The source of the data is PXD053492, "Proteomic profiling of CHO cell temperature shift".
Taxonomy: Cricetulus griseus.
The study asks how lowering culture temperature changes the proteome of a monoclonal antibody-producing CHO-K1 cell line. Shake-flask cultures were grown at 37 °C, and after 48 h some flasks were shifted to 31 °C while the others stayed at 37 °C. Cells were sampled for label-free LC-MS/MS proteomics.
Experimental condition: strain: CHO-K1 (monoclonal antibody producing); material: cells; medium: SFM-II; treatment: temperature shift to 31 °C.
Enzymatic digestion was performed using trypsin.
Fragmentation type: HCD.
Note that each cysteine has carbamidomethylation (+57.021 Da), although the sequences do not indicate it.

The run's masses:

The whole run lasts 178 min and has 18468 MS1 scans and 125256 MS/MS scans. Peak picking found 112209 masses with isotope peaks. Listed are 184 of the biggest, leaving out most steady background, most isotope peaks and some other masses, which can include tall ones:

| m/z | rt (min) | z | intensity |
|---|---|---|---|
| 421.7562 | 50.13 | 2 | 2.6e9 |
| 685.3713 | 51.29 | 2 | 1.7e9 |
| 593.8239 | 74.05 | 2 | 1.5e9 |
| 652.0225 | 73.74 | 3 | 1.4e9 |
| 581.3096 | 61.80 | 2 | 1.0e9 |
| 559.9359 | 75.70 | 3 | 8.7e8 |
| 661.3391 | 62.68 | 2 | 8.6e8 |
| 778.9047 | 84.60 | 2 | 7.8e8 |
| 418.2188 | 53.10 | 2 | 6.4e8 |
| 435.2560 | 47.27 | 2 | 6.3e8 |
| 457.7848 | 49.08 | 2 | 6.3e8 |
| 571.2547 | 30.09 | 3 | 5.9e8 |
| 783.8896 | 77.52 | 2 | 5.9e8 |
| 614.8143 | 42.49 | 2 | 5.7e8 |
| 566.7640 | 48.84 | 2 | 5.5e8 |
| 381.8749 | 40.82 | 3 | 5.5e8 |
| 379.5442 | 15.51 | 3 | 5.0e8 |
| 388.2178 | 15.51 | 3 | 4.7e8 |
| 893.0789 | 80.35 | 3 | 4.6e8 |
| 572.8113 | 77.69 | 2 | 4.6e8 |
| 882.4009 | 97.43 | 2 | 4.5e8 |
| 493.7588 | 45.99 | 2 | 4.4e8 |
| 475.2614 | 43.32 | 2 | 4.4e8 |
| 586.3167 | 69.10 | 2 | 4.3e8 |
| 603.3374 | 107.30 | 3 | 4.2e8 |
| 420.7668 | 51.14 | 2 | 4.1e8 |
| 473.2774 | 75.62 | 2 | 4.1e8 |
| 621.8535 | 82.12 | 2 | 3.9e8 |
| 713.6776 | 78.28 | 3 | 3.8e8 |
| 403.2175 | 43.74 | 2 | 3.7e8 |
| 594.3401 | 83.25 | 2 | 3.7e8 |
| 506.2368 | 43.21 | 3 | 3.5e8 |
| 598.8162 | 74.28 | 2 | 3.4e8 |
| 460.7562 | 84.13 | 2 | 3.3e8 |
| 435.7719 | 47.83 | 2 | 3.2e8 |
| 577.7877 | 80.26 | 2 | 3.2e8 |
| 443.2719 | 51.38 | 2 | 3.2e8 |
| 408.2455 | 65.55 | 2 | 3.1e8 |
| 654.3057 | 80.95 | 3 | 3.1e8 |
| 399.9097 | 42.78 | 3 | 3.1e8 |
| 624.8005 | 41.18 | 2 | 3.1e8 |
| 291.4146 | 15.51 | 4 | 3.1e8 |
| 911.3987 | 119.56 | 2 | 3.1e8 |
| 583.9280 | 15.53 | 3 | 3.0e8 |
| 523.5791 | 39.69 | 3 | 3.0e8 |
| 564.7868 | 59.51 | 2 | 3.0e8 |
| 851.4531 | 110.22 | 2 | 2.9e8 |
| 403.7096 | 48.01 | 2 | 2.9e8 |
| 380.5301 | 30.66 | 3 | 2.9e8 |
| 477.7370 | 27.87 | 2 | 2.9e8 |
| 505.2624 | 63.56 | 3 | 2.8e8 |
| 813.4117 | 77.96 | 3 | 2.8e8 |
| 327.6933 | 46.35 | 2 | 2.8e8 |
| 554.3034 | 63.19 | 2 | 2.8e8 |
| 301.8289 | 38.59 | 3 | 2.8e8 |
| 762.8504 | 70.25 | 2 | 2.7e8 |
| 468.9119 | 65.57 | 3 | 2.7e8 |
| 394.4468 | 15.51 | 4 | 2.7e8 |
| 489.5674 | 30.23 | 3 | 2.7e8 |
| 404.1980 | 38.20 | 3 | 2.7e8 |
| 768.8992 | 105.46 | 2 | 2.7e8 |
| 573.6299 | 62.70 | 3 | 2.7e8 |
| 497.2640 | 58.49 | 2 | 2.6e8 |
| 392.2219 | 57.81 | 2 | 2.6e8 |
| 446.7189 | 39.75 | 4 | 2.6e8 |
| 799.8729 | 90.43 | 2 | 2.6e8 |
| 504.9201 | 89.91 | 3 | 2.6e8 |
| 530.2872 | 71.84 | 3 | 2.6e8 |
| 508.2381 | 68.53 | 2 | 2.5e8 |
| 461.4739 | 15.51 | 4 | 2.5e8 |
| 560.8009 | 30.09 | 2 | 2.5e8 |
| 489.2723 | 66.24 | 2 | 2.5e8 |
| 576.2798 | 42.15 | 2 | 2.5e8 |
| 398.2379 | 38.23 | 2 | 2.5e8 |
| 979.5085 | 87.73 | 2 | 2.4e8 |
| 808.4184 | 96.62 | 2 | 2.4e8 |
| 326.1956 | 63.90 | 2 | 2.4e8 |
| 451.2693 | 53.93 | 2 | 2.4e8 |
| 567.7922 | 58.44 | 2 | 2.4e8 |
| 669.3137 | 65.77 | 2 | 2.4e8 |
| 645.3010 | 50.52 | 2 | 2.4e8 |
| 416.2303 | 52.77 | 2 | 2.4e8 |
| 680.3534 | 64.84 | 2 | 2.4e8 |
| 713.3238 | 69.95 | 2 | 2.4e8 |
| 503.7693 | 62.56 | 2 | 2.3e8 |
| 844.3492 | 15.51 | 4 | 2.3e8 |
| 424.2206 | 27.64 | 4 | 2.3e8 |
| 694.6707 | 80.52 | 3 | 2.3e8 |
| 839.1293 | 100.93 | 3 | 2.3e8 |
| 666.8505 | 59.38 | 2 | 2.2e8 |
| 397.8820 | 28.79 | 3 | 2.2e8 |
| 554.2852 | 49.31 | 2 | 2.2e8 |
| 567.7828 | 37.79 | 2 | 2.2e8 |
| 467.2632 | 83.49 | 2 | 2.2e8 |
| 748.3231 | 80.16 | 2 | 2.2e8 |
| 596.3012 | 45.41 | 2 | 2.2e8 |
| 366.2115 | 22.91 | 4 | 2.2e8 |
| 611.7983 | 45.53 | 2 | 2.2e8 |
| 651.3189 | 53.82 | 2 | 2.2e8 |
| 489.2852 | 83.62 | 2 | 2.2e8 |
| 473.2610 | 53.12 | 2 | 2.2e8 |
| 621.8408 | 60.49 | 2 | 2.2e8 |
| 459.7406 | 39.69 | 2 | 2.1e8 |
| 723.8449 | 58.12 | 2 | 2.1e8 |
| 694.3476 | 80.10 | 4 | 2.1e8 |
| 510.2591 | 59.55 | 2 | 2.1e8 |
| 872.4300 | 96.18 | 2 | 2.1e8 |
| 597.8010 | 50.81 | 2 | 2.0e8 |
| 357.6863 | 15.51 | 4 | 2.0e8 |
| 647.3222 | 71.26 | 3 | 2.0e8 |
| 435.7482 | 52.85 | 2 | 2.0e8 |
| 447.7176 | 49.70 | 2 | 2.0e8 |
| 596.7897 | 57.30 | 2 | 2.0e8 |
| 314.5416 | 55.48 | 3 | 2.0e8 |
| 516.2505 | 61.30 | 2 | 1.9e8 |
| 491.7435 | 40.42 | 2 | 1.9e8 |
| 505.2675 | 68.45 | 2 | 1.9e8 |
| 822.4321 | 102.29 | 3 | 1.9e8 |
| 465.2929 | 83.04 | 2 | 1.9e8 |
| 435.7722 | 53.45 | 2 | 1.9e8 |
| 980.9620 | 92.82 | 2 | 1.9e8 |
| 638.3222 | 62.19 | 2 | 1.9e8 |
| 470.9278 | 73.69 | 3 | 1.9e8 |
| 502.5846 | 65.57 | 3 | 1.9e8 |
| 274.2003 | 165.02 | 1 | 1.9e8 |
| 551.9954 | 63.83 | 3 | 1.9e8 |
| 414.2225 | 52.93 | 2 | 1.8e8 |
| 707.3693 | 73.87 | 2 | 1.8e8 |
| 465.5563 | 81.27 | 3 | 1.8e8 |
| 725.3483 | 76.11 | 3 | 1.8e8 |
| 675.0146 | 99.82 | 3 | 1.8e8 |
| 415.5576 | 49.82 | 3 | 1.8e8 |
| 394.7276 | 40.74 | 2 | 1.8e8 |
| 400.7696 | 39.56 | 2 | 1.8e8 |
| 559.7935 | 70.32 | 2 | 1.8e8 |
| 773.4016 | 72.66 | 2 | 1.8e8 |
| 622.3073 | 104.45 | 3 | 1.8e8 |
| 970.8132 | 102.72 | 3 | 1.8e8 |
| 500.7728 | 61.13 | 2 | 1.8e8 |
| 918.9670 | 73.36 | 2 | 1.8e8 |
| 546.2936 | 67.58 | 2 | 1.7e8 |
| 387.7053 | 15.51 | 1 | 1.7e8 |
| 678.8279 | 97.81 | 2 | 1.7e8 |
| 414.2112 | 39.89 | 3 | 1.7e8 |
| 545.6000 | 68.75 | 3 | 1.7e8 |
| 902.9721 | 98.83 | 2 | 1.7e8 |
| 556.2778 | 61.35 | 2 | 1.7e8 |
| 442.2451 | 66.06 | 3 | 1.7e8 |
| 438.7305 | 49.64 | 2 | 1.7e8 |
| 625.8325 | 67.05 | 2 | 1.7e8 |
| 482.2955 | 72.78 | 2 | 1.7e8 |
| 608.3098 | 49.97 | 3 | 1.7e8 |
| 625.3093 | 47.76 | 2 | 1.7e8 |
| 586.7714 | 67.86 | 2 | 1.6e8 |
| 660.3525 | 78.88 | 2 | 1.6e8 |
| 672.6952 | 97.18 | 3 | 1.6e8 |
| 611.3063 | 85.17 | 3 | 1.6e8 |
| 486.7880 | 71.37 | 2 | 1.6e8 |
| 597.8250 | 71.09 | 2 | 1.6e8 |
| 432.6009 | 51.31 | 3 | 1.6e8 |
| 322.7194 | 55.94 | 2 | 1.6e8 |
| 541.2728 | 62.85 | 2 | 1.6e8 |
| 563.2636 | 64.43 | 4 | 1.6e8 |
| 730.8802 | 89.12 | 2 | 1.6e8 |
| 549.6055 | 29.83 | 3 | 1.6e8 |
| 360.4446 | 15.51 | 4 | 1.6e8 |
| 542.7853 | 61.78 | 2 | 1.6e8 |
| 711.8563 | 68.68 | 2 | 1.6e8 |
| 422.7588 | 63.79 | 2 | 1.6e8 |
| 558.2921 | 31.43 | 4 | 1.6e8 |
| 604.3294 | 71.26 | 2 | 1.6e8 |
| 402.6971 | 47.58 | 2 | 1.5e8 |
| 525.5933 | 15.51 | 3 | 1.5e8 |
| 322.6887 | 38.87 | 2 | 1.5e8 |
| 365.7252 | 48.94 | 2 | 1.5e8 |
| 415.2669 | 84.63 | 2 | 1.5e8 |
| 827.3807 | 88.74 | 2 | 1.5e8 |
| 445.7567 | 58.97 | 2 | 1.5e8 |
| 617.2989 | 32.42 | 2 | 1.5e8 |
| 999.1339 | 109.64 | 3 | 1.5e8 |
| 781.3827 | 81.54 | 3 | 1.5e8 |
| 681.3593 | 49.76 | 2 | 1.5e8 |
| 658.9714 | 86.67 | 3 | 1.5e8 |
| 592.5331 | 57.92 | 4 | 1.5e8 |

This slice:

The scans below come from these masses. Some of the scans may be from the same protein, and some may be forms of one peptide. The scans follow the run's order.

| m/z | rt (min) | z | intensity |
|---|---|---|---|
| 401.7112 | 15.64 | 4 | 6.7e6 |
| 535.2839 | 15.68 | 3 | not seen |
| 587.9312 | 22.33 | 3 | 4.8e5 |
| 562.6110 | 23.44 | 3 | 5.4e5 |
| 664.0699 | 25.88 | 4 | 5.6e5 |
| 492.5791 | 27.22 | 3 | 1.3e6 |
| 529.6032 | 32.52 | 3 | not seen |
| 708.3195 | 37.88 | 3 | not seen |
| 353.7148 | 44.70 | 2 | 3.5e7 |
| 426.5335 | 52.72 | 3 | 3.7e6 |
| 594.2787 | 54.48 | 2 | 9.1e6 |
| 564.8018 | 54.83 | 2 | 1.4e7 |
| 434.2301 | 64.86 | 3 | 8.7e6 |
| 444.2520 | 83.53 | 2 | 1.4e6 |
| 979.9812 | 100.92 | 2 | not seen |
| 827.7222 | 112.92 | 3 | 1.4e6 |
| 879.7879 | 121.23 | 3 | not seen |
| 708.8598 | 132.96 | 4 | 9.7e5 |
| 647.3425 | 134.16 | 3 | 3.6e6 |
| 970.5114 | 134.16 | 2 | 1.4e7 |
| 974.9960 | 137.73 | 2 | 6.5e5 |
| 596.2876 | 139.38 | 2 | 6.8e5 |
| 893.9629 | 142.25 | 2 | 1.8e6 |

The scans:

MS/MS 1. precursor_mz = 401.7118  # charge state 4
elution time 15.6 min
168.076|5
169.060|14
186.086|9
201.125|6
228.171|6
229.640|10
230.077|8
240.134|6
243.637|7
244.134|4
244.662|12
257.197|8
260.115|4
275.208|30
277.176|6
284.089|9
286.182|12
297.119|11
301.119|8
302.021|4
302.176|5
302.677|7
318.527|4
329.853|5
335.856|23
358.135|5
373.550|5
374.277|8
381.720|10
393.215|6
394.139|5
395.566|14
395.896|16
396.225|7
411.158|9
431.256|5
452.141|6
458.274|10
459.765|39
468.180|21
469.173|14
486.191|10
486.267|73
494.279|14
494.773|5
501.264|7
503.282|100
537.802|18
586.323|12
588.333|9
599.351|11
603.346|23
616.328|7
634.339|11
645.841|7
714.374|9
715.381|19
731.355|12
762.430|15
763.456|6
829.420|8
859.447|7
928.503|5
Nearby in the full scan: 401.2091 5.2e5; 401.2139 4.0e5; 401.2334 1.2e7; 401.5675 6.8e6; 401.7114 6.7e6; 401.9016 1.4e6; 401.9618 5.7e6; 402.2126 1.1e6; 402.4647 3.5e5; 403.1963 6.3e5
Fragment assignments: b(2)-H2O at 168.076 | b(2)-NH3 at 169.060 | b(2) at 186.086 | internal-LS at 201.125 | internal-VK at 228.171 | y(2)-H2O at 257.197 | y(2) at 275.208 | b(3)-NH3 at 297.119 | y(9)+++ at 335.856 | internal-GQDG at 358.135 | y(10)+++ at 373.550 | y(6)++ at 381.720 | b(4)-H2O at 411.158 | y(7)++ at 431.256 | y(8)++ at 459.765 | b(5)-H2O at 468.180 | b(5)-NH3 at 469.173 | b(5) at 486.191 | y(9)-H2O++ at 494.279 | y(9)-NH3++ at 494.773 | y(9)++ at 503.282 | y(11)++ at 588.333 | y(5)-H2O at 616.328 | y(5) at 634.339 | y(12)++ at 645.841 | y(6) at 762.430
Sequence: QGQDGLSGVKETEKK
How sure: confident
Alternative assignments: -
Source protein: Endoplasmic reticulum resident protein 29 (Erp29, G3H284)
Apparently also in the isolation window: LRSEIDNVKK (3+), giving y(3) at 374.277 | b(4) at 486.267 | b(5) at 599.351 | y(5) at 603.346 | b(6) at 714.374

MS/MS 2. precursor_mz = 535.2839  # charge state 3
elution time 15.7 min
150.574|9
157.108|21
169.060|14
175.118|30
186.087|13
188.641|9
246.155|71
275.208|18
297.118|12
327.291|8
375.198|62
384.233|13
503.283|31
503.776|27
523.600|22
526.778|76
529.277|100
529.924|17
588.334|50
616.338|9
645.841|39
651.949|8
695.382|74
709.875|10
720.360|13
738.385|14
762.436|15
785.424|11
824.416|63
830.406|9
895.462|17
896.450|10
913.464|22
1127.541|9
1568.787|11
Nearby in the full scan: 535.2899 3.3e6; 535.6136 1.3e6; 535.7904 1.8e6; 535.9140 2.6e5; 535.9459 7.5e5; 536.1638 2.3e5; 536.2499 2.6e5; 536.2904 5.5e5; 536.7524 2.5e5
Same neutral mass as scan 1, in a different charge state and at about the same time. Shared peaks include scan 1's b(2), y(2), y(6), y(9)++, y(11)++ and y(12)++.
Fragment assignments: b(2)-NH3 at 169.060 | b(2) at 186.087 | y(2) at 275.208 | b(3)-NH3 at 297.118 | y(9)++ at 503.283 | precursor-H2O+++ at 529.277 | y(11)++ at 588.334 | y(5)-H2O at 616.338 | y(12)++ at 645.841 | y(13)++ at 709.875 | b(14)-H2O++ at 720.360 | y(14)++ at 738.385 | y(6) at 762.436
Sequence: QGQDGLSGVKETEKK
How sure: probable
Alternative assignments: -
Source protein: Endoplasmic reticulum resident protein 29 (Erp29, G3H284)
Apparently also in the isolation window: RQVPVDEAR (2+), giving y(1) at 175.118 | y(2) at 246.155 | y(3) at 375.198 | b(3) at 384.233 | b(6) at 695.382 | b(8) at 895.462

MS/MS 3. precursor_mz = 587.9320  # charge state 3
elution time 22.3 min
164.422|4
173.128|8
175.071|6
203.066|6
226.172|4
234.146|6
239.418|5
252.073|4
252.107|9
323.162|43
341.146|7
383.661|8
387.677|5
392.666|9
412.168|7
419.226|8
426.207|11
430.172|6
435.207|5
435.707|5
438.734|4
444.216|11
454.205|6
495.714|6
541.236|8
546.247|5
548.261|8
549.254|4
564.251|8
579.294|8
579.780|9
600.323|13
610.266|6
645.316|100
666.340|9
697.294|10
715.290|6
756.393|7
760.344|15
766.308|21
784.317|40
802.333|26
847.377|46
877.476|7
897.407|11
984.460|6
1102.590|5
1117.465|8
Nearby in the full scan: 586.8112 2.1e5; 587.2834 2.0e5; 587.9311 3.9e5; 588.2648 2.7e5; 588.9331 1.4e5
Fragment assignments: internal-SS at 175.071 | internal-SD at 203.066 | y(2) at 234.146 | y(6)++ at 323.162 | internal-PEN at 341.146 | b(8)-H2O++ at 392.666 | y(4) at 419.226 | a(4) at 426.207 | b(4) at 454.205 | b(5) at 541.236 | y(5) at 548.261 | b(6)-H2O at 610.266 | y(6) at 645.316 | b(7)-H2O at 697.294 | b(7) at 715.290 | y(7) at 760.344 | b(8)-H2O at 784.317 | b(8) at 802.333 | y(8) at 847.377 | b(9)-H2O at 897.407 | b(11) at 1117.465
Sequence: STQHSSSSLSDPENASK
How sure: confident
Alternative assignments: -
Source protein: Cobl-like 1 (A0A8C2LUC7)

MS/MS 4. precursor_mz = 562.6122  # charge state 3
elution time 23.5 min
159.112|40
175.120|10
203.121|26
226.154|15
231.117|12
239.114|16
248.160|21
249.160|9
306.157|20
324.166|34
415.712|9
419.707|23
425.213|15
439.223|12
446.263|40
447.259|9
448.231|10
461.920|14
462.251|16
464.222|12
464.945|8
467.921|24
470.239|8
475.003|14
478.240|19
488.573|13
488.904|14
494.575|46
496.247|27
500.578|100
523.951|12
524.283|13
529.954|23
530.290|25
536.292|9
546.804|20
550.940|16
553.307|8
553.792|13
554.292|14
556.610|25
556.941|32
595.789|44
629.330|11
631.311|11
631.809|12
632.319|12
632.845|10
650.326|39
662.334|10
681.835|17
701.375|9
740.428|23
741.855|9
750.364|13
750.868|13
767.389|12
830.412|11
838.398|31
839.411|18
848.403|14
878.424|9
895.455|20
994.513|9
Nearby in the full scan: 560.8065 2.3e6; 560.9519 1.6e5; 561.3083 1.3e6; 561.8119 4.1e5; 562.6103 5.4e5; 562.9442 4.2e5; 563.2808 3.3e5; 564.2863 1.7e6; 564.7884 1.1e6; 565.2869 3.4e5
Fragment assignments: a(2) at 159.112 | internal-PK at 226.154 | internal-HT at 239.114 | y(2) at 248.160 | b(3)-H2O at 306.157 | b(3) at 324.166 | b(9)-H2O++ at 415.712 | y(7)++ at 419.707 | b(4) at 425.213 | y(4) at 446.263 | b(5)-H2O at 478.240 | b(5) at 496.247 | y(14)+++ at 500.578 | precursor-H3PO4+++ at 529.954 | precursor-H3PO4+++ M+1 at 530.290 | y(11)-H3PO4++ at 546.804 | precursor-H2O+++ at 556.610 | precursor-NH3+++ at 556.941 | y(11)++ at 595.789 | y(12)++ at 631.311 | y(12)++ M+1 at 631.809 | b(7)-H2O at 632.319 | y(13)-H3PO4++ at 632.845 | b(7) at 650.326 | y(13)++ at 681.835 | y(14)-H3PO4++ at 701.375 | y(7)-H3PO4 at 740.428 | y(14)-NH3++ at 741.855 | y(14)++ at 750.364 | y(14)++ M+1 at 750.868 | b(9)-H2O at 830.412 | y(7) at 838.398
Sequence: SVHTAPGPTPKS(+79.97)PTTK
How sure: confident
Alternative assignments: -
Source protein: Cobl-like 1 (A0A8C2LUC7)

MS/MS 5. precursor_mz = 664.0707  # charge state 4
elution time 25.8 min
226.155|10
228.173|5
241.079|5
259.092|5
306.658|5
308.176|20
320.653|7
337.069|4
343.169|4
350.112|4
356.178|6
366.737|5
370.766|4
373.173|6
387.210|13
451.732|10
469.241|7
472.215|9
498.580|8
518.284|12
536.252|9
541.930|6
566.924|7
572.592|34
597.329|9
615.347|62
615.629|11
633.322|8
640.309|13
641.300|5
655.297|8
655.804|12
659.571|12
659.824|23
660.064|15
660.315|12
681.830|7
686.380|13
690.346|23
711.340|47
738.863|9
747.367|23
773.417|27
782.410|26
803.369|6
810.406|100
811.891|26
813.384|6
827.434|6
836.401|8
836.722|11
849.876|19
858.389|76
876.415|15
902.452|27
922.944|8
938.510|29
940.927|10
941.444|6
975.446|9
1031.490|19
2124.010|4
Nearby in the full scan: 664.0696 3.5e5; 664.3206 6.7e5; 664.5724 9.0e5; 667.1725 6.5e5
Fragment assignments: internal-KP at 226.155 | internal-EE-H2O at 241.079 | internal-EE at 259.092 | y(5)++ at 308.176 | b(6)++ at 320.653 | b(3) at 343.169 | b(7)++ at 356.178 | y(3)-NH3 at 373.173 | y(7)++ at 387.210 | y(8)++ at 451.732 | internal-PKQD at 469.241 | b(4) at 472.215 | b(14)+++ at 498.580 | y(4) at 518.284 | y(15)+++ at 572.592 | y(5)-H2O at 597.329 | y(5) at 615.347 | b(12)++ at 633.322 | b(6) at 640.309 | precursor-H2O++++ at 659.571 | precursor-NH3++++ at 659.824 | b(13)-NH3++ at 681.830 | y(6) at 686.380 | b(13)++ at 690.346 | b(7) at 711.340 | b(14)-NH3++ at 738.863 | b(14)++ at 747.367 | y(7) at 773.417 | a(8) at 782.410 | b(15)-NH3++ at 803.369 | b(8) at 810.406 | b(15)++ at 811.891 | b(23)+++ at 836.401 | y(15)-NH3++ at 849.876 | y(15)++ at 858.389 | b(16)++ at 876.415 | y(8) at 902.452 | b(9) at 938.510 | b(17)++ at 940.927 | b(18)-H2O++ at 975.446 | y(9) at 1031.490
Sequence: ADREPAAVKPTENNEEESAPKQDK
How sure: confident
Alternative assignments: -
Source protein: Eukaryotic translation initiation factor 5B (Eif5b, A0A8C2LV21)

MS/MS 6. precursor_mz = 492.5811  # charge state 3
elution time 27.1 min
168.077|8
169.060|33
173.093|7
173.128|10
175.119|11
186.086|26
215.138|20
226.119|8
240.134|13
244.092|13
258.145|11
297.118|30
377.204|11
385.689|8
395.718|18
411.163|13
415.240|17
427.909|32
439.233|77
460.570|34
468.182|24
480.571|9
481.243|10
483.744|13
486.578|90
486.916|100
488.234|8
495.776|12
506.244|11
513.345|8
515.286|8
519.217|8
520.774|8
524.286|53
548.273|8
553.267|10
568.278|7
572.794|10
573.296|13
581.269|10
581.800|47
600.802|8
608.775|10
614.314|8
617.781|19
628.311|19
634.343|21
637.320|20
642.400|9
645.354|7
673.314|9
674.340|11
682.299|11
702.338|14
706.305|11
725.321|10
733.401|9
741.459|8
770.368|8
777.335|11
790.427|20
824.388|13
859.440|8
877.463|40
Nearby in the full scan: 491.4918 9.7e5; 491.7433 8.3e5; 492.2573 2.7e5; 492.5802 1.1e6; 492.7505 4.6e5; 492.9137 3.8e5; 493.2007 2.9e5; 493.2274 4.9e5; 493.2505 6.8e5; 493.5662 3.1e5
Compared with scan 1, the neutral mass is about 128.10 Da lighter. Shared peaks include scan 1's b(2). Moved by the same mass, divided by the ion's charge: scan 1's y(5) to 506.244 (y(4) here), y(6) to 634.343 (y(5) here), y(8)++ to 395.718 (y(7)++ here), y(9)++ to 439.233 (y(8)++ here), y(11)++ to 524.286 (y(10)++ here).
Fragment assignments: b(2)-H2O at 168.077 | b(2)-NH3 at 169.060 | b(2) at 186.086 | internal-QD at 244.092 | y(2)-H2O at 258.145 | b(3)-NH3 at 297.118 | y(3) at 377.204 | y(7)++ at 395.718 | b(4)-H2O at 411.163 | y(8)++ at 439.233 | b(5)-H2O at 468.182 | precursor-H2O+++ at 486.578 | precursor-H2O+++ M+1 at 486.916 | y(4)-H2O at 488.234 | y(9)++ at 495.776 | y(4) at 506.244 | y(10)-H2O++ at 515.286 | y(10)++ at 524.286 | y(11)-H2O++ at 572.794 | y(11)-H2O++ M+1 at 573.296 | b(6)-H2O at 581.269 | y(11)++ at 581.800 | b(12)++ at 600.802 | y(5) at 634.343 | y(12)-NH3++ at 637.320 | y(13)++ at 674.340 | b(8)-H2O at 725.321 | y(6) at 733.401 | y(7) at 790.427 | b(9)-H2O at 824.388 | y(8)-H2O at 859.440 | y(8) at 877.463
Sequence: QGQDGLSGVKETEK
How sure: confident
Alternative assignments: -
Source protein: Endoplasmic reticulum resident protein 29 (Erp29, G3H284)

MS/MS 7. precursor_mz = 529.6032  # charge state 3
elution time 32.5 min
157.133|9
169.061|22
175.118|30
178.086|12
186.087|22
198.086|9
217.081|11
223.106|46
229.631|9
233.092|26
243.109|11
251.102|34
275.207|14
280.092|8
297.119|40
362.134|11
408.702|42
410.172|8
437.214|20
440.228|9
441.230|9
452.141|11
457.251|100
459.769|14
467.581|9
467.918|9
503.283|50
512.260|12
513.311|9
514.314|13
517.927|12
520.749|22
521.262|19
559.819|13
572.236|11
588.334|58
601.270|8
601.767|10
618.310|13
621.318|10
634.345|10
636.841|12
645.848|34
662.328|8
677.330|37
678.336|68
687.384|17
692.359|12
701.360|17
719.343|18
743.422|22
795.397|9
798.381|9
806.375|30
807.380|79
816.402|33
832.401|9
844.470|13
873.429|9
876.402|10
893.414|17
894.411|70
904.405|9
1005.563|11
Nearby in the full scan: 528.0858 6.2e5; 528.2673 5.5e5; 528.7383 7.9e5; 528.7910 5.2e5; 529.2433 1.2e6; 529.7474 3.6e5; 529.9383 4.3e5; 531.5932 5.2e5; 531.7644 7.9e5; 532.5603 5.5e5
Compared with scan 1, the neutral mass is about 17.03 Da lighter. The peaks in common include that scan's y(2), y(5), y(8)++, y(9)++, y(11)++ and y(12)++. Shifted by that mass: that scan's b(2) to 169.061.
Fragment assignments: b(2) at 169.061 | y(2) at 275.207 | b(3)-NH3 at 280.092 | b(3) at 297.119 | b(5)-NH3 at 452.141 | y(8)++ at 459.769 | y(9)++ at 503.283 | y(10)++ at 559.819 | y(11)++ at 588.334 | y(5) at 634.345 | y(12)-H2O++ at 636.841 | y(12)++ at 645.848 | y(13)-NH3++ at 701.360 | y(7)-NH3 at 844.470 | y(9) at 1005.563
Sequence: (-17.03)-QGQDGLSGVKETEKK
How sure: confident
Alternative assignments: -
Source protein: Endoplasmic reticulum resident protein 29 (Erp29, G3H284)

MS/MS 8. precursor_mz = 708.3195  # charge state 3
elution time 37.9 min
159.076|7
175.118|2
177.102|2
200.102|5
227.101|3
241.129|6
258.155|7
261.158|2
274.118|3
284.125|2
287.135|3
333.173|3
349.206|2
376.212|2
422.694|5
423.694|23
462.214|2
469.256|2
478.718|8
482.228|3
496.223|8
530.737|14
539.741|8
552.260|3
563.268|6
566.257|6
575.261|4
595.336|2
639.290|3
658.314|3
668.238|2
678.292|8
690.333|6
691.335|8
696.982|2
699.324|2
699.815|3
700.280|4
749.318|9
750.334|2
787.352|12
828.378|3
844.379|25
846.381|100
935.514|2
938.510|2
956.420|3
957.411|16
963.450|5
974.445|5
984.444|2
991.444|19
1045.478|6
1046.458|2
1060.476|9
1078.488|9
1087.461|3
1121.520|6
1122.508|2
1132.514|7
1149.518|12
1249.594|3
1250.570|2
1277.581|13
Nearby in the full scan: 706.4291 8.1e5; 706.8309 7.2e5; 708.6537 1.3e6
Fragment assignments: internal-SA at 159.076 | internal-AQ at 200.102 | internal-PE at 227.101 | b(2)-NH3 at 241.129 | b(2) at 258.155 | internal-PAD at 284.125 | internal-SAQ at 287.135 | y(3) at 333.173 | b(8)++ at 422.694 | y(8)++ at 423.694 | y(4) at 462.214 | y(9)-H2O++ at 478.718 | b(9)++ at 496.223 | b(10)-H2O++ at 530.737 | b(10)++ at 539.741 | y(5) at 563.268 | b(11)-H2O++ at 566.257 | b(11)++ at 575.261 | b(12)++ at 639.290 | b(6) at 658.314 | y(6) at 678.292 | y(7) at 749.318 | b(7) at 787.352 | y(8)-H2O at 828.378 | b(8) at 844.379 | y(8) at 846.381 | y(9)-H2O at 956.420 | y(9)-NH3 at 957.411 | a(9) at 963.450 | y(9) at 974.445 | b(9) at 991.444 | y(10) at 1045.478 | b(10)-H2O at 1060.476 | b(10) at 1078.488 | a(11) at 1121.520 | y(11) at 1132.514 | b(11) at 1149.518 | b(12) at 1277.581
Sequence: TRPESSEGFSAQPADTEGEK
How sure: confident
Alternative assignments: -
Source protein: Cobl-like 1 (A0A8C2LUC7)

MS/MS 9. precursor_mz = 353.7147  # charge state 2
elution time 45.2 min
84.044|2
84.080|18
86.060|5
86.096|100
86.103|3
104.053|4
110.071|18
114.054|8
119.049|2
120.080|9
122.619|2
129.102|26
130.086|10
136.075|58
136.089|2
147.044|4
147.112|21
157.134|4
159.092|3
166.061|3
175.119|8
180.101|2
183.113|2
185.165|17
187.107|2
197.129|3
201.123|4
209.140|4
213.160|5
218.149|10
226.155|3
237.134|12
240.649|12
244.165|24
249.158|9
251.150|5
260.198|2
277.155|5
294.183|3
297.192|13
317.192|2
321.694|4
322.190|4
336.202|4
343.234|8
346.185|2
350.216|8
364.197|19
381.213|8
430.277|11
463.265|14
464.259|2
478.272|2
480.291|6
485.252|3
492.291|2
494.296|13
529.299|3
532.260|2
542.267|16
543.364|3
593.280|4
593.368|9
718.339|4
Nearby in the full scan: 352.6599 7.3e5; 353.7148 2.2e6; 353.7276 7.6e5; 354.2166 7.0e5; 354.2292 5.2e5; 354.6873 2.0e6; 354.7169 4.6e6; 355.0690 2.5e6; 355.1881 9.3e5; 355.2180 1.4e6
Fragment assignments: no ion series assigned
Sequence: unidentified

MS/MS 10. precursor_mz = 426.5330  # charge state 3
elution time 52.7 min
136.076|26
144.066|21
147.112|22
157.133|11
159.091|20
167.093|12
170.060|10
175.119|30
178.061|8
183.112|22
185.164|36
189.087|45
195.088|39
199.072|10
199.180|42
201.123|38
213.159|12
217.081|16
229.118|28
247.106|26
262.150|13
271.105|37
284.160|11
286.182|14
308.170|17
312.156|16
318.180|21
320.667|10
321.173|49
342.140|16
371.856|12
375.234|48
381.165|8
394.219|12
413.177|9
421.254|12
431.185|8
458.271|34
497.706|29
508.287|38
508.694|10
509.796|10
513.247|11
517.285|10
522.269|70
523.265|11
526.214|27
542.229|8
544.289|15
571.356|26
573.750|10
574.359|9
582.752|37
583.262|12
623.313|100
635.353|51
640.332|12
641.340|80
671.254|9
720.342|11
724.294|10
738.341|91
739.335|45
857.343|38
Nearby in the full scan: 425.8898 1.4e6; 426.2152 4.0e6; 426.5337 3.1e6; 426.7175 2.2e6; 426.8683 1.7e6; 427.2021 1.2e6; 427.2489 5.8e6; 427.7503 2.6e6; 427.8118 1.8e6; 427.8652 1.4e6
Fragment assignments: immonium W at 159.091 | a(2) at 199.180 | y(2) at 271.105 | y(3) at 342.140 | y(4) at 413.177 | b(4) at 421.254 | y(8)++ at 497.706 | y(9)++ at 526.214 | y(5) at 542.229 | y(10)-H2O++ at 573.750 | y(10)++ at 582.752 | y(6) at 671.254 | y(7) at 857.343
Sequence: LLGHWEEAAHD
How sure: confident
Alternative assignments: -
Source protein: Hsc70-interacting protein (St13, A0A8C2MK02)

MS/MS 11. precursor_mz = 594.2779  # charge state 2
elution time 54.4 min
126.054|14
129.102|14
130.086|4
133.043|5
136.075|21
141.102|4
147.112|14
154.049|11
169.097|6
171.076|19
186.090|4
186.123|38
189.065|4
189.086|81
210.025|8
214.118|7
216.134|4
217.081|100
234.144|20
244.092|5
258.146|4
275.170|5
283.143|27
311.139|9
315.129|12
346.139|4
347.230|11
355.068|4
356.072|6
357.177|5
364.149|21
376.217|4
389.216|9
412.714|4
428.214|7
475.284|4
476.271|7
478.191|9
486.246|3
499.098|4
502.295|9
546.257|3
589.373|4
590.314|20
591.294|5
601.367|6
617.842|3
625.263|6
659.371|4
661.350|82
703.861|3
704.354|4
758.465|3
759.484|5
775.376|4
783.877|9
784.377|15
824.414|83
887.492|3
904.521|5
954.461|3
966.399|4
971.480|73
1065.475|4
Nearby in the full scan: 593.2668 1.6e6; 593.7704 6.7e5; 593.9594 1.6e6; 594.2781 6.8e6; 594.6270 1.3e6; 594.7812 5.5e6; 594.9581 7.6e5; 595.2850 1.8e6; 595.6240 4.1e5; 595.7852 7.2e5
Fragment assignments: y(1)-H2O at 129.102 | y(1)-NH3 at 130.086 | immonium Y at 136.075 | y(1) at 147.112 | a(2) at 189.086 | y(2)-H2O at 216.134 | b(2) at 217.081 | y(2) at 234.144 | internal-NE at 244.092 | internal-FY-CO at 283.143 | internal-FY at 311.139 | internal-ANE at 315.129 | b(3)-H2O at 346.139 | y(3) at 347.230 | internal-NEI at 357.177 | b(3) at 364.149 | y(7)++ at 412.714 | internal-ANEI at 428.214 | y(4) at 476.271 | internal-YANE at 478.191 | y(8)++ at 486.246 | y(5) at 590.314 | y(6) at 661.350 | y(7) at 824.414 | y(8)-NH3 at 954.461 | y(8) at 971.480
Sequence: SEFYANEISK
How sure: confident
Alternative assignments: -
Source protein: Acyl-coenzyme A thioesterase 1 (LOC100772859, A0A8C2LJS3)
Apparently also in the isolation window: NVCGDSDKGFVVINQK (3+), giving b(2) at 214.118 | y(2) at 275.170 | y(3) at 389.216 | y(4) at 502.295 | y(5) at 601.367 | y(8) at 904.521

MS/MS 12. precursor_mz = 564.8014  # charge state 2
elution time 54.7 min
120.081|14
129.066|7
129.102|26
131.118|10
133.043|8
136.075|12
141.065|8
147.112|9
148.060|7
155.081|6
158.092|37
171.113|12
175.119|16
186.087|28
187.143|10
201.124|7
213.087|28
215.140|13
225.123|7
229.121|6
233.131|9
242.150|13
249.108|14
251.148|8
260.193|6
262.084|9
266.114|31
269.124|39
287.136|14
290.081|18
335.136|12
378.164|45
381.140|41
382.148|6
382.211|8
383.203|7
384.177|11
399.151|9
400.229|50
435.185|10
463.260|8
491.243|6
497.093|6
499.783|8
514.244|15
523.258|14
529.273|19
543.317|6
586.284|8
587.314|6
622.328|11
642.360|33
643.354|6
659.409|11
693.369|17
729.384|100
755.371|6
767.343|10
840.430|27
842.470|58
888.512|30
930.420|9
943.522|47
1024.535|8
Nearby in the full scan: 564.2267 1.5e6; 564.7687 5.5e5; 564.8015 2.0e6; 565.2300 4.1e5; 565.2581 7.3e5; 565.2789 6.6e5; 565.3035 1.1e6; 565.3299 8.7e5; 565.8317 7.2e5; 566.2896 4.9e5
Fragment assignments: internal-AG at 129.066 | a(2) at 158.092 | y(1) at 175.119 | b(2) at 186.087 | internal-TL-CO at 187.143 | internal-LS at 201.124 | internal-TL at 215.140 | b(3)-H2O at 269.124 | b(3) at 287.136 | b(4)-H2O at 382.211 | y(4)-NH3 at 383.203 | y(4) at 400.229 | y(9)-H2O++ at 463.260 | y(5) at 529.273 | y(6) at 642.360 | b(7) at 729.384 | y(8) at 842.470 | y(9) at 943.522
Sequence: NATLSLEPAGR
How sure: confident
Alternative assignments: -
Source protein: Acyl-coenzyme A thioesterase 1 (LOC100772859, A0A8C2LJS3)

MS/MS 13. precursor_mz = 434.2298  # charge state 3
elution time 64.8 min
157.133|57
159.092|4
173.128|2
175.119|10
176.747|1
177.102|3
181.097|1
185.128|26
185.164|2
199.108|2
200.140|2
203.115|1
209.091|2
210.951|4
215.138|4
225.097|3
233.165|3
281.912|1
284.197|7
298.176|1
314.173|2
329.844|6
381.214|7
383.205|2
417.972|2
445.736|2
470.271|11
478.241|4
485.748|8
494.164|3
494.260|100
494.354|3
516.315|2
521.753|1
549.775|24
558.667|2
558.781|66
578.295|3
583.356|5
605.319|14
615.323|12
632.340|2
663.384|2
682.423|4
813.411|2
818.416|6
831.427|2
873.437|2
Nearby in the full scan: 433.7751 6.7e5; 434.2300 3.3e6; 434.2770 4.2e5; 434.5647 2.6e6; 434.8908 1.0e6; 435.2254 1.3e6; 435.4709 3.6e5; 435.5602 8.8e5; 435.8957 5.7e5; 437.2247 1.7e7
Fragment assignments: a(2) at 157.133 | immonium W at 159.092 | y(1) at 175.119 | b(2) at 185.128 | b(3) at 314.173 | y(7)+++ at 329.844 | y(5)++ at 381.214 | internal-PER at 383.205 | y(6)++ at 445.736 | y(7)-NH3++ at 485.748 | y(7)++ at 494.260 | y(8)-H2O++ at 549.775 | y(8)++ at 558.781 | y(4) at 605.319 | y(9)++ at 615.323 | y(6)-NH3 at 873.437
Sequence: ALEPERPFWR
How sure: confident
Alternative assignments: -
Source protein: Acyl-coenzyme A thioesterase 1 (LOC100772859, A0A8C2LJS3)

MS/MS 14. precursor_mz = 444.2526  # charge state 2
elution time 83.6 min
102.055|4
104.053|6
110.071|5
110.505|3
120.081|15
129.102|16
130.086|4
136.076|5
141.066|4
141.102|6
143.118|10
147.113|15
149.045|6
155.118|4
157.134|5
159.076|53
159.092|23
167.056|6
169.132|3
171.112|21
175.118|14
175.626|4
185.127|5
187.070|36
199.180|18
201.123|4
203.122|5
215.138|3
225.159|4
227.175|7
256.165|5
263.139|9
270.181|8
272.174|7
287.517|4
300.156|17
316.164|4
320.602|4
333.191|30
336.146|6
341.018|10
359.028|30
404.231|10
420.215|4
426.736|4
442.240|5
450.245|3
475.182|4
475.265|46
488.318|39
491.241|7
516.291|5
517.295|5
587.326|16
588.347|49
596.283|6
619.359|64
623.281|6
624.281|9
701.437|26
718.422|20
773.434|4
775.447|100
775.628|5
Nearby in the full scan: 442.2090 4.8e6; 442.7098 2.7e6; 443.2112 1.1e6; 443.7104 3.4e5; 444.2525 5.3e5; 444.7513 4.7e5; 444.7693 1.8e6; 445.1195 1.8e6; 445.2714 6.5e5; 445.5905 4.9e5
Fragment assignments: y(1)-H2O at 129.102 | y(1)-NH3 at 130.086 | y(1) at 147.113 | a(2) at 159.076 | immonium W at 159.092 | b(2) at 187.070 | internal-LAA at 256.165 | b(3) at 300.156 | y(2)-NH3 at 316.164 | y(2) at 333.191 | y(3) at 404.231 | y(4) at 475.265 | y(5) at 588.347 | y(6) at 701.437
Sequence: DALLAAWK
How sure: confident
Alternative assignments: -
Source protein: Activating signal cointegrator 1 complex subunit 3 (Dhx37, A0A8C2MBM7)
Apparently also in the isolation window: IGVMSLIR (2+), giving b(2) at 171.112 | y(1) at 175.118 | b(3) at 270.181 | y(4) at 488.318 | y(5) at 619.359 | y(6) at 718.422 | y(7) at 775.447

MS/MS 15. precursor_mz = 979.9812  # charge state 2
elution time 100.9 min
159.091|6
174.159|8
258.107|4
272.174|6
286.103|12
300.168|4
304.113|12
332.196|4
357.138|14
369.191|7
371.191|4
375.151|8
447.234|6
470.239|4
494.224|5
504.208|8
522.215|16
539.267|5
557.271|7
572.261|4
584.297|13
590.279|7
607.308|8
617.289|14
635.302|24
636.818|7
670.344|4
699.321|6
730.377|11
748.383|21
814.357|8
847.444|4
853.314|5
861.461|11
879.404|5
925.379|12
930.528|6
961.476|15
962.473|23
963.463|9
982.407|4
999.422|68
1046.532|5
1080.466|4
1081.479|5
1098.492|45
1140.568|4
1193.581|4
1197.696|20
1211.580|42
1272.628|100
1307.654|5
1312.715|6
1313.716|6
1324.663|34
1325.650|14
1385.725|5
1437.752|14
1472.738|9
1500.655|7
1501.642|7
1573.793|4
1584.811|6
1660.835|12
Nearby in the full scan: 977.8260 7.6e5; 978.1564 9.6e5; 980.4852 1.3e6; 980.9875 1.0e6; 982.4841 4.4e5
Fragment assignments: immonium W at 159.091 | b(3)-H2O at 286.103 | b(3) at 304.113 | internal-AFL at 332.196 | b(4)-H2O at 357.138 | b(4) at 375.151 | y(3) at 447.234 | a(5) at 494.224 | b(5)-H2O at 504.208 | b(5) at 522.215 | y(4) at 584.297 | a(6) at 607.308 | b(6)-H2O at 617.289 | b(6) at 635.302 | y(5) at 699.321 | b(7)-H2O at 730.377 | b(7) at 748.383 | y(6) at 814.357 | b(8) at 861.461 | y(7)-NH3 at 925.379 | y(8)-NH3 at 982.407 | y(8) at 999.422 | y(9)-NH3 at 1081.479 | y(9) at 1098.492 | y(10)-H2O at 1193.581 | y(10) at 1211.580 | y(11)-NH3 at 1307.654 | y(11) at 1324.663 | y(12) at 1437.752 | y(13) at 1584.811
Sequence: SDTAFLLLVGQDDHNWK
How sure: confident
Alternative assignments: -
Source protein: Acyl-coenzyme A thioesterase 1 (LOC100772859, A0A8C2LJS3)
Apparently also in the isolation window: WLSTSIPEAQWQSSLAR (2+), giving b(2) at 300.168 | y(7) at 847.444 | y(9) at 1046.532 | y(11) at 1272.628 | y(13) at 1472.738 | y(14) at 1573.793 | y(15) at 1660.835

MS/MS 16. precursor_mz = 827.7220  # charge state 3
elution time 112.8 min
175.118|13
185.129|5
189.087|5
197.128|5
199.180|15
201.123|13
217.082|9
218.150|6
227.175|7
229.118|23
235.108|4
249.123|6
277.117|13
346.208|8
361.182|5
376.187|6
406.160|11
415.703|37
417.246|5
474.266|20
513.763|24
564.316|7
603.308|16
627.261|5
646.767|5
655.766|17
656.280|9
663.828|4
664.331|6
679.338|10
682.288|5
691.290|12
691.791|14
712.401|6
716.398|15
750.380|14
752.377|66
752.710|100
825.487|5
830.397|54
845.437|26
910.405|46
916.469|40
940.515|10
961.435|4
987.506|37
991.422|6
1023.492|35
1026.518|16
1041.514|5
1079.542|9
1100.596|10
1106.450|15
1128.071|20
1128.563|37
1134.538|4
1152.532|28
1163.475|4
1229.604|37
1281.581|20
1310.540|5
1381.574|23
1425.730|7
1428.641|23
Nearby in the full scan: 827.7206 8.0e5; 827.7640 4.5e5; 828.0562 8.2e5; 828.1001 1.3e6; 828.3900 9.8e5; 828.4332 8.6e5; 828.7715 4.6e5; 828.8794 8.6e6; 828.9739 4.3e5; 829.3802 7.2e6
Fragment assignments: a(2) at 189.087 | y(2)-NH3 at 201.123 | b(2) at 217.082 | y(2) at 218.150 | y(4) at 346.208 | internal-IDF at 376.187 | y(5) at 417.246 | y(6) at 474.266 | y(7) at 603.308 | b(11)++ at 627.261 | b(12)-H2O++ at 646.767 | b(12)++ at 655.766 | b(13)-H2O++ at 682.288 | b(13)++ at 691.290 | b(13)++ M+1 at 691.791 | y(8) at 716.398 | y(9) at 845.437 | y(10) at 916.469 | y(11) at 987.506 | b(9) at 991.422 | y(21)-NH3++ at 1023.492 | y(12) at 1100.596 | b(10) at 1106.450 | b(12) at 1310.540 | b(13) at 1381.574
Sequence: SEDSTKDDIDFGALAAEIEGAGAAK
How sure: confident
Alternative assignments: -
Source protein: Eukaryotic translation initiation factor 5B (Eif5b, A0A8C2LV21)

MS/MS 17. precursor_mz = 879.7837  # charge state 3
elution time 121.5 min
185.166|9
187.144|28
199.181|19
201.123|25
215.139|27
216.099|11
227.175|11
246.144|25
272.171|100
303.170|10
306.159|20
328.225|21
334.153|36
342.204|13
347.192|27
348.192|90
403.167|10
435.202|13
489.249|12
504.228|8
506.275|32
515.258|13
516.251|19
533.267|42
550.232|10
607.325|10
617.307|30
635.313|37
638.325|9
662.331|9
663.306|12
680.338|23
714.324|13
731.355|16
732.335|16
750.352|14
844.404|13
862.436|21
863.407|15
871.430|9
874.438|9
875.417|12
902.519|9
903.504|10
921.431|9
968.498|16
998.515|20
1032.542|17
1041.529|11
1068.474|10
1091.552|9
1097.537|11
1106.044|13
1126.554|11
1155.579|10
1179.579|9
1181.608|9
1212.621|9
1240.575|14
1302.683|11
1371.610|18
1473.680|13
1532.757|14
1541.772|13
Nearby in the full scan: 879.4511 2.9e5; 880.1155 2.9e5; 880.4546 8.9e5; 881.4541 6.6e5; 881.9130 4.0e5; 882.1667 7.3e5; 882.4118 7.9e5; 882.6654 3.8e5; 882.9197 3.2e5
Fragment assignments: a(2) at 187.144 | b(2) at 215.139 | y(2) at 272.171 | b(3) at 328.225 | internal-IVE at 342.204 | y(11)++ at 662.331 | y(7) at 921.431 | y(18)++ at 1041.529 | y(19)-NH3++ at 1097.537 | y(19)++ at 1106.044 | y(20)++ at 1155.579 | y(9) at 1181.608 | y(13)-H2O at 1532.757
Sequence: TIIVEFAQQGLNAALFYENKDPR
How sure: probable
Alternative assignments: -
Source protein: Eukaryotic translation initiation factor 5B (Eif5b, A0A8C2LV21)

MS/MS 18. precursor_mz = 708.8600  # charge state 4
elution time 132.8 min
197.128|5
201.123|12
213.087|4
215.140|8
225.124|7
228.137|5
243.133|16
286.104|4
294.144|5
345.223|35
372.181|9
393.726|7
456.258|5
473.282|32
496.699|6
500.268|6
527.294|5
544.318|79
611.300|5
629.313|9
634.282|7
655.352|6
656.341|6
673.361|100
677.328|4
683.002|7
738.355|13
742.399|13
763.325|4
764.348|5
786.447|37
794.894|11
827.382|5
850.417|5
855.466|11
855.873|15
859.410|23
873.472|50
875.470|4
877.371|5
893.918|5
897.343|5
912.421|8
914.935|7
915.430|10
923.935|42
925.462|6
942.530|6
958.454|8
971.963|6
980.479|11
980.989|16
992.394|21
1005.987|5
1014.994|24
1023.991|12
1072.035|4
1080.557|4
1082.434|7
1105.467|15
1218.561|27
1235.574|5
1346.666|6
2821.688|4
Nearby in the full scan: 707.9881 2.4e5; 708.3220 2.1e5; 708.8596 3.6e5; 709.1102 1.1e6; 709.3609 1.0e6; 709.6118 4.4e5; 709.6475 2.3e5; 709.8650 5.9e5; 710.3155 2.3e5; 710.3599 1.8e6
Fragment assignments: internal-LS at 201.123 | internal-EL-CO at 215.140 | internal-EL-H2O at 225.124 | internal-EL at 243.133 | y(3) at 345.223 | y(7)++ at 393.726 | y(4)-NH3 at 456.258 | y(4) at 473.282 | b(8)++ at 496.699 | internal-KELE at 500.268 | y(5)-NH3 at 527.294 | y(5) at 544.318 | b(5) at 634.282 | y(6)-H2O at 655.352 | y(6)-NH3 at 656.341 | y(6) at 673.361 | b(17)+++ at 683.002 | b(12)++ at 738.355 | b(6) at 763.325 | y(7) at 786.447 | b(13)++ at 794.894 | b(14)-H2O++ at 850.417 | y(8)-H2O at 855.466 | b(14)++ at 859.410 | y(8) at 873.472 | b(7) at 877.371 | b(15)-H2O++ at 914.935 | b(15)-NH3++ at 915.430 | b(15)++ at 923.935 | b(16)-NH3++ at 971.963 | b(16)++ at 980.479 | b(16)++ M+1 at 980.989 | b(8) at 992.394 | b(17)-H2O++ at 1014.994 | b(17)++ at 1023.991 | b(18)-NH3++ at 1072.035 | b(9) at 1105.467 | b(10) at 1218.561 | b(11) at 1346.666
Sequence: KQDFDENDILKELEELSLEAQGIR
How sure: confident
Alternative assignments: -
Source protein: Eukaryotic translation initiation factor 5B (Eif5b, A0A8C2LV21)

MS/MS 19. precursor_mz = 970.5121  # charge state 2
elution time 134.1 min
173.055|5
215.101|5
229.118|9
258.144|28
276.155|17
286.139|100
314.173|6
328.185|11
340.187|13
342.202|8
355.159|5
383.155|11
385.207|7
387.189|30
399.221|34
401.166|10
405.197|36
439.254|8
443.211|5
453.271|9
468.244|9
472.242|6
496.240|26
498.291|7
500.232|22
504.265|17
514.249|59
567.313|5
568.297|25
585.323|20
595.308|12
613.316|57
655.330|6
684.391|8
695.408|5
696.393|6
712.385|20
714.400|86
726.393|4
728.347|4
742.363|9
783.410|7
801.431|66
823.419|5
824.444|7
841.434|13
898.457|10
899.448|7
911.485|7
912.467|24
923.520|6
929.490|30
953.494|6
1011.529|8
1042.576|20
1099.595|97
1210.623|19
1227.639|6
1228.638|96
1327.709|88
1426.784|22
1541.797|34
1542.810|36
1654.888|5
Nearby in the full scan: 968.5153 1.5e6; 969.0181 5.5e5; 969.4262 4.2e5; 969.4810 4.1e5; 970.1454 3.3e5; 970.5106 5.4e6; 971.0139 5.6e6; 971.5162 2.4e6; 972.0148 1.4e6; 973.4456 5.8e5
Fragment assignments: b(2) at 173.055 | internal-DV at 215.101 | internal-LD at 229.118 | a(3) at 258.144 | y(2) at 276.155 | b(3) at 286.139 | internal-LDV at 328.185 | internal-LLD at 342.202 | internal-VVEG at 385.207 | y(3)-H2O at 387.189 | b(4) at 399.221 | y(3) at 405.197 | internal-PLVE at 439.254 | internal-DVVE at 443.211 | b(5)-H2O at 496.240 | y(4) at 504.265 | b(5) at 514.249 | internal-PLVEE at 568.297 | a(6) at 585.323 | b(6)-H2O at 595.308 | b(6) at 613.316 | a(7) at 684.391 | y(6)-H2O at 696.393 | b(7) at 712.385 | y(6) at 714.400 | y(7) at 801.431 | b(8)-H2O at 823.419 | b(8) at 841.434 | b(9) at 898.457 | y(8)-H2O at 911.485 | y(8)-NH3 at 912.467 | y(8) at 929.490 | b(10) at 1011.529 | y(9) at 1042.576 | y(10) at 1099.595 | y(11)-H2O at 1210.623 | y(11) at 1228.638 | y(12) at 1327.709 | y(13) at 1426.784 | y(14) at 1541.797 | y(14) M+1 at 1542.810 | y(15) at 1654.888
Sequence: DGLLDVVEGLQSPLVEEK
How sure: confident
Alternative assignments: -
Source protein: Acyl-coenzyme A thioesterase 1 (LOC100772859, A0A8C2LJS3)

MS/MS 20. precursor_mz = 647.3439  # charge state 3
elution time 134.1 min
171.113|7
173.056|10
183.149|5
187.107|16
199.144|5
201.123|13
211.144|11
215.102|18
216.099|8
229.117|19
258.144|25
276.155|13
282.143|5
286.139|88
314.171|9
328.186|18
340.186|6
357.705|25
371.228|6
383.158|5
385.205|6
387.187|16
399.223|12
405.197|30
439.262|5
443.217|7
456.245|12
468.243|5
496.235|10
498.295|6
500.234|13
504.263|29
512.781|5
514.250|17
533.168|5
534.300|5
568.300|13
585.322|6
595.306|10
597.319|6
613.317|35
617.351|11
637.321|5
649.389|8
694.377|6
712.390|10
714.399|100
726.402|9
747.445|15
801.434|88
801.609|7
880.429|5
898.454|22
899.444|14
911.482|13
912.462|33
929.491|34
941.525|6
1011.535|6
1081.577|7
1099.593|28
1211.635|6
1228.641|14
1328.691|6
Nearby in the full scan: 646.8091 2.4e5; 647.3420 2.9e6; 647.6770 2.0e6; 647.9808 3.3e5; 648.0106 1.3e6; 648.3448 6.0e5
The same neutral mass as scan 19, at another charge and at about the same time. The peaks in common include that scan's y(2), y(3), y(4), y(6), y(7), y(8), y(10) and y(11).
Fragment assignments: internal-GL at 171.113 | b(2) at 173.056 | internal-PL-CO at 183.149 | internal-DV-CO at 187.107 | internal-VV at 199.144 | internal-LD-CO at 201.123 | internal-PL at 211.144 | internal-DV at 215.102 | internal-QS at 216.099 | internal-LD at 229.117 | a(3) at 258.144 | y(2) at 276.155 | b(3) at 286.139 | internal-DVV at 314.171 | internal-LDV at 328.186 | y(6)++ at 357.705 | a(4) at 371.228 | internal-VVEG at 385.205 | y(3)-H2O at 387.187 | b(4) at 399.223 | y(3) at 405.197 | y(8)-H2O++ at 456.245 | b(5)-H2O at 496.235 | y(4) at 504.263 | y(9)-H2O++ at 512.781 | b(5) at 514.250 | internal-PLVEE at 568.300 | a(6) at 585.322 | b(6)-H2O at 595.306 | b(6) at 613.317 | y(5) at 617.351 | b(7)-H2O at 694.377 | b(7) at 712.390 | y(6) at 714.399 | y(7) at 801.434 | b(9) at 898.454 | y(8)-H2O at 911.482 | y(8)-NH3 at 912.462 | y(8) at 929.491 | b(10) at 1011.535 | y(10)-H2O at 1081.577 | y(10) at 1099.593 | y(11) at 1228.641
Sequence: DGLLDVVEGLQSPLVEEK
How sure: confident
Alternative assignments: -
Source protein: Acyl-coenzyme A thioesterase 1 (LOC100772859, A0A8C2LJS3)

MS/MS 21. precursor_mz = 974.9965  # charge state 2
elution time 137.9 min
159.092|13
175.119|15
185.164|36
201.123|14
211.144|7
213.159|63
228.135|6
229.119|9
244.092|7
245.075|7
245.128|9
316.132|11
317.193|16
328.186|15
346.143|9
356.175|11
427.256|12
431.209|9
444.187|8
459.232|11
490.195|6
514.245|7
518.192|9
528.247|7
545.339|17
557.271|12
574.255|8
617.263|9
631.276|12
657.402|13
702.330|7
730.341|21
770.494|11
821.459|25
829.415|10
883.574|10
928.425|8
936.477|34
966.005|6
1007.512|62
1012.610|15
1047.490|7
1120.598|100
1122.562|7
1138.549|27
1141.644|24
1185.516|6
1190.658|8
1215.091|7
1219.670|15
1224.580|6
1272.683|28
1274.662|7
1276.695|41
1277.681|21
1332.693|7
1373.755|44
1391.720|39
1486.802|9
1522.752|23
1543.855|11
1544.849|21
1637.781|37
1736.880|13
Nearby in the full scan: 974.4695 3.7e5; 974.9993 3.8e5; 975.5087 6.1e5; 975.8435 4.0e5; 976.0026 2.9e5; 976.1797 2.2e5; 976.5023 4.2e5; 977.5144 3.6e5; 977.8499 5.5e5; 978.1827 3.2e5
Fragment assignments: y(1) at 175.119 | a(2) at 185.164 | b(2) at 213.159 | internal-LVD at 328.186 | internal-VDM at 346.143 | b(4) at 427.256 | y(5) at 545.339 | b(7) at 730.341 | y(7) at 821.459 | b(8) at 829.415 | y(8) at 936.477 | precursor-H2O++ at 966.005 | y(9) at 1007.512 | y(10) at 1120.598 | y(11) at 1219.670 | y(12) at 1276.695 | y(13) at 1391.720 | y(14) at 1522.752 | y(15) at 1637.781 | y(16) at 1736.880
Sequence: VLVDMDGVLADFESGLLR
How sure: probable
Alternative assignments: -
Source protein: 5',3'-nucleotidase, cytosolic (A0A8C2N5T6)

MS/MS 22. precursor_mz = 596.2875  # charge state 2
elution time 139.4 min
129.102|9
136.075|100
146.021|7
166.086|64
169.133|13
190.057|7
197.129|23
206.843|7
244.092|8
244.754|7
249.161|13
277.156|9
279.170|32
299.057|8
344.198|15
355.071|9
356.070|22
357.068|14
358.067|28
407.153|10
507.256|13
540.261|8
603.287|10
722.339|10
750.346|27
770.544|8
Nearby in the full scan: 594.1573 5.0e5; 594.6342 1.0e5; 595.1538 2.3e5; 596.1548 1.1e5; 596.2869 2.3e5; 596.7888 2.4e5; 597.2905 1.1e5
Fragment assignments: immonium Y at 136.075 | y(1) at 166.086 | internal-PV-CO at 169.133 | internal-PV at 197.129 | b(2) at 244.092 | internal-YL-CO at 249.161 | internal-YL at 277.156 | y(2) at 279.170 | internal-PVF at 344.198 | b(3) at 407.153 | internal-YPVF at 507.256 | b(5) at 603.287 | b(6) at 750.346
Sequence: ENYPVFYLF
How sure: confident
Alternative assignments: -
Source protein: Endoplasmic reticulum resident protein 29 (Erp29, G3H284)

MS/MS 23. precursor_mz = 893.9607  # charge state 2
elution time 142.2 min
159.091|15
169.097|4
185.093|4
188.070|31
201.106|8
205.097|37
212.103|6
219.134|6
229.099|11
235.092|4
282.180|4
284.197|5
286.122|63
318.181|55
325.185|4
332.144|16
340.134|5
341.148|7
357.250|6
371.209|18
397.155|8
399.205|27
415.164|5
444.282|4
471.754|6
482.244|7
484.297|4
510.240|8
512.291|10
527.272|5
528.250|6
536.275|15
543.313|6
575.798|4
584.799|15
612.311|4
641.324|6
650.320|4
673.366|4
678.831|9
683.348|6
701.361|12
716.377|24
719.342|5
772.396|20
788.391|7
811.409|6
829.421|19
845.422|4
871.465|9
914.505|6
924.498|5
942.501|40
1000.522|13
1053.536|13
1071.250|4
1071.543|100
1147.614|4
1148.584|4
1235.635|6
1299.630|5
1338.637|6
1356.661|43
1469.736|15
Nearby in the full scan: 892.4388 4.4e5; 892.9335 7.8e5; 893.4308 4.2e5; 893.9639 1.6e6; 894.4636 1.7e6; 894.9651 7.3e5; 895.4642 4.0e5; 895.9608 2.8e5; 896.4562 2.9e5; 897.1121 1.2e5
Fragment assignments: immonium W at 159.091 | b(2) at 169.097 | internal-PM-CO at 201.106 | y(1) at 205.097 | internal-PM at 229.099 | internal-PAL at 282.180 | internal-GLL at 284.197 | internal-PMG at 286.122 | y(2) at 318.181 | internal-PMGL at 399.205 | internal-EPMG at 415.164 | internal-PMGLL at 512.291 | b(7)-H2O at 536.275 | a(8) at 673.366 | b(8)-H2O at 683.348 | b(8) at 701.361 | y(6) at 716.377 | b(9) at 772.396 | b(10)-H2O at 811.409 | b(10) at 829.421 | y(7) at 845.422 | a(11) at 914.505 | b(11)-H2O at 924.498 | b(11) at 942.501 | b(12)-H2O at 1053.536 | b(12) at 1071.543 | b(14) at 1299.630 | b(15)-H2O at 1338.637 | b(15) at 1356.661 | b(16) at 1469.736
Sequence: APALGGSFAGIEPMGLLW
How sure: probable
Alternative assignments: PAALGGSFAGIEPMGLLW (unlikely)
Source protein: Acyl-coenzyme A thioesterase 1 (LOC100772859, A0A8C2LJS3)

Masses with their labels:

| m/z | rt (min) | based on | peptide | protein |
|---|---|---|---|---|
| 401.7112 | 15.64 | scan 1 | QGQDGLSGVKETEKK | Erp29 |
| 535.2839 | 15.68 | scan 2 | QGQDGLSGVKETEKK | Erp29 |
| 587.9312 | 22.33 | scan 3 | STQHSSSSLSDPENASK | Cobl-like 1 (A0A8C2LUC7) |
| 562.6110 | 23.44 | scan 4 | SVHTAPGPTPKS(+79.97)PTTK | Cobl-like 1 (A0A8C2LUC7) |
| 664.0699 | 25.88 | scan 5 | ADREPAAVKPTENNEEESAPKQDK | Eif5b |
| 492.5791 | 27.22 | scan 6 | QGQDGLSGVKETEK | Erp29 |
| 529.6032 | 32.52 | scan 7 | (-17.03)-QGQDGLSGVKETEKK | Erp29 |
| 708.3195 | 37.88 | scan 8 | TRPESSEGFSAQPADTEGEK | Cobl-like 1 (A0A8C2LUC7) |
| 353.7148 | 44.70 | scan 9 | unlabelled | - |
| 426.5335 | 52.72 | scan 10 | LLGHWEEAAHD | St13 |
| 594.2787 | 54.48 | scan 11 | SEFYANEISK | Acyl-coenzyme A thioesterase 1 (A0A8C2LJS3) |
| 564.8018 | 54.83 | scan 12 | NATLSLEPAGR | Acyl-coenzyme A thioesterase 1 (A0A8C2LJS3) |
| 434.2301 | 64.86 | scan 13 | ALEPERPFWR | Acyl-coenzyme A thioesterase 1 (A0A8C2LJS3) |
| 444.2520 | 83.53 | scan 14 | DALLAAWK | Dhx37 |
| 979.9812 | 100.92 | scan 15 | SDTAFLLLVGQDDHNWK | Acyl-coenzyme A thioesterase 1 (A0A8C2LJS3) |
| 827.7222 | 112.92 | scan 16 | SEDSTKDDIDFGALAAEIEGAGAAK | Eif5b |
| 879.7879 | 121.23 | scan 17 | TIIVEFAQQGLNAALFYENKDPR | Eif5b |
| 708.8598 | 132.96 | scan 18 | KQDFDENDILKELEELSLEAQGIR | Eif5b |
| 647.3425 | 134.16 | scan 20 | DGLLDVVEGLQSPLVEEK | Acyl-coenzyme A thioesterase 1 (A0A8C2LJS3) |
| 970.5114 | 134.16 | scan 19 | DGLLDVVEGLQSPLVEEK | Acyl-coenzyme A thioesterase 1 (A0A8C2LJS3) |
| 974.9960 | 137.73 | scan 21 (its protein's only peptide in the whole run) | VLVDMDGVLADFESGLLR | 5',3'-nucleotidase, cytosolic (A0A8C2N5T6) (rests on one peptide) |
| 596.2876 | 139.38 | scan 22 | ENYPVFYLF | Erp29 |
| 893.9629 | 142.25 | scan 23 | APALGGSFAGIEPMGLLW | Acyl-coenzyme A thioesterase 1 (A0A8C2LJS3) |

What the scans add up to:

- Scans 1, 2, 6, 7 and 22: 3 peptides of Endoplasmic reticulum resident protein 29 (Erp29, G3H284). These scans cover residues 113-121 and 183-197 of its 260 residues.
- Scans 3, 4 and 8: 3 peptides of Cobl-like 1 (A0A8C2LUC7). These scans cover residues 690-706, 935-950 and 1116-1135 of its 1243 residues.
- Scans 5, 16, 17 and 18: 4 peptides of Eukaryotic translation initiation factor 5B (Eif5b, A0A8C2LV21). These scans cover residues 9-33, 50-97 and 790-812 of its 1217 residues.
- Scans 11, 12, 13, 15, 19, 20 and 23: 6 peptides of Acyl-coenzyme A thioesterase 1 (LOC100772859, A0A8C2LJS3). These scans cover residues 45-55, 108-135, 330-347 and 355-381 of its 455 residues.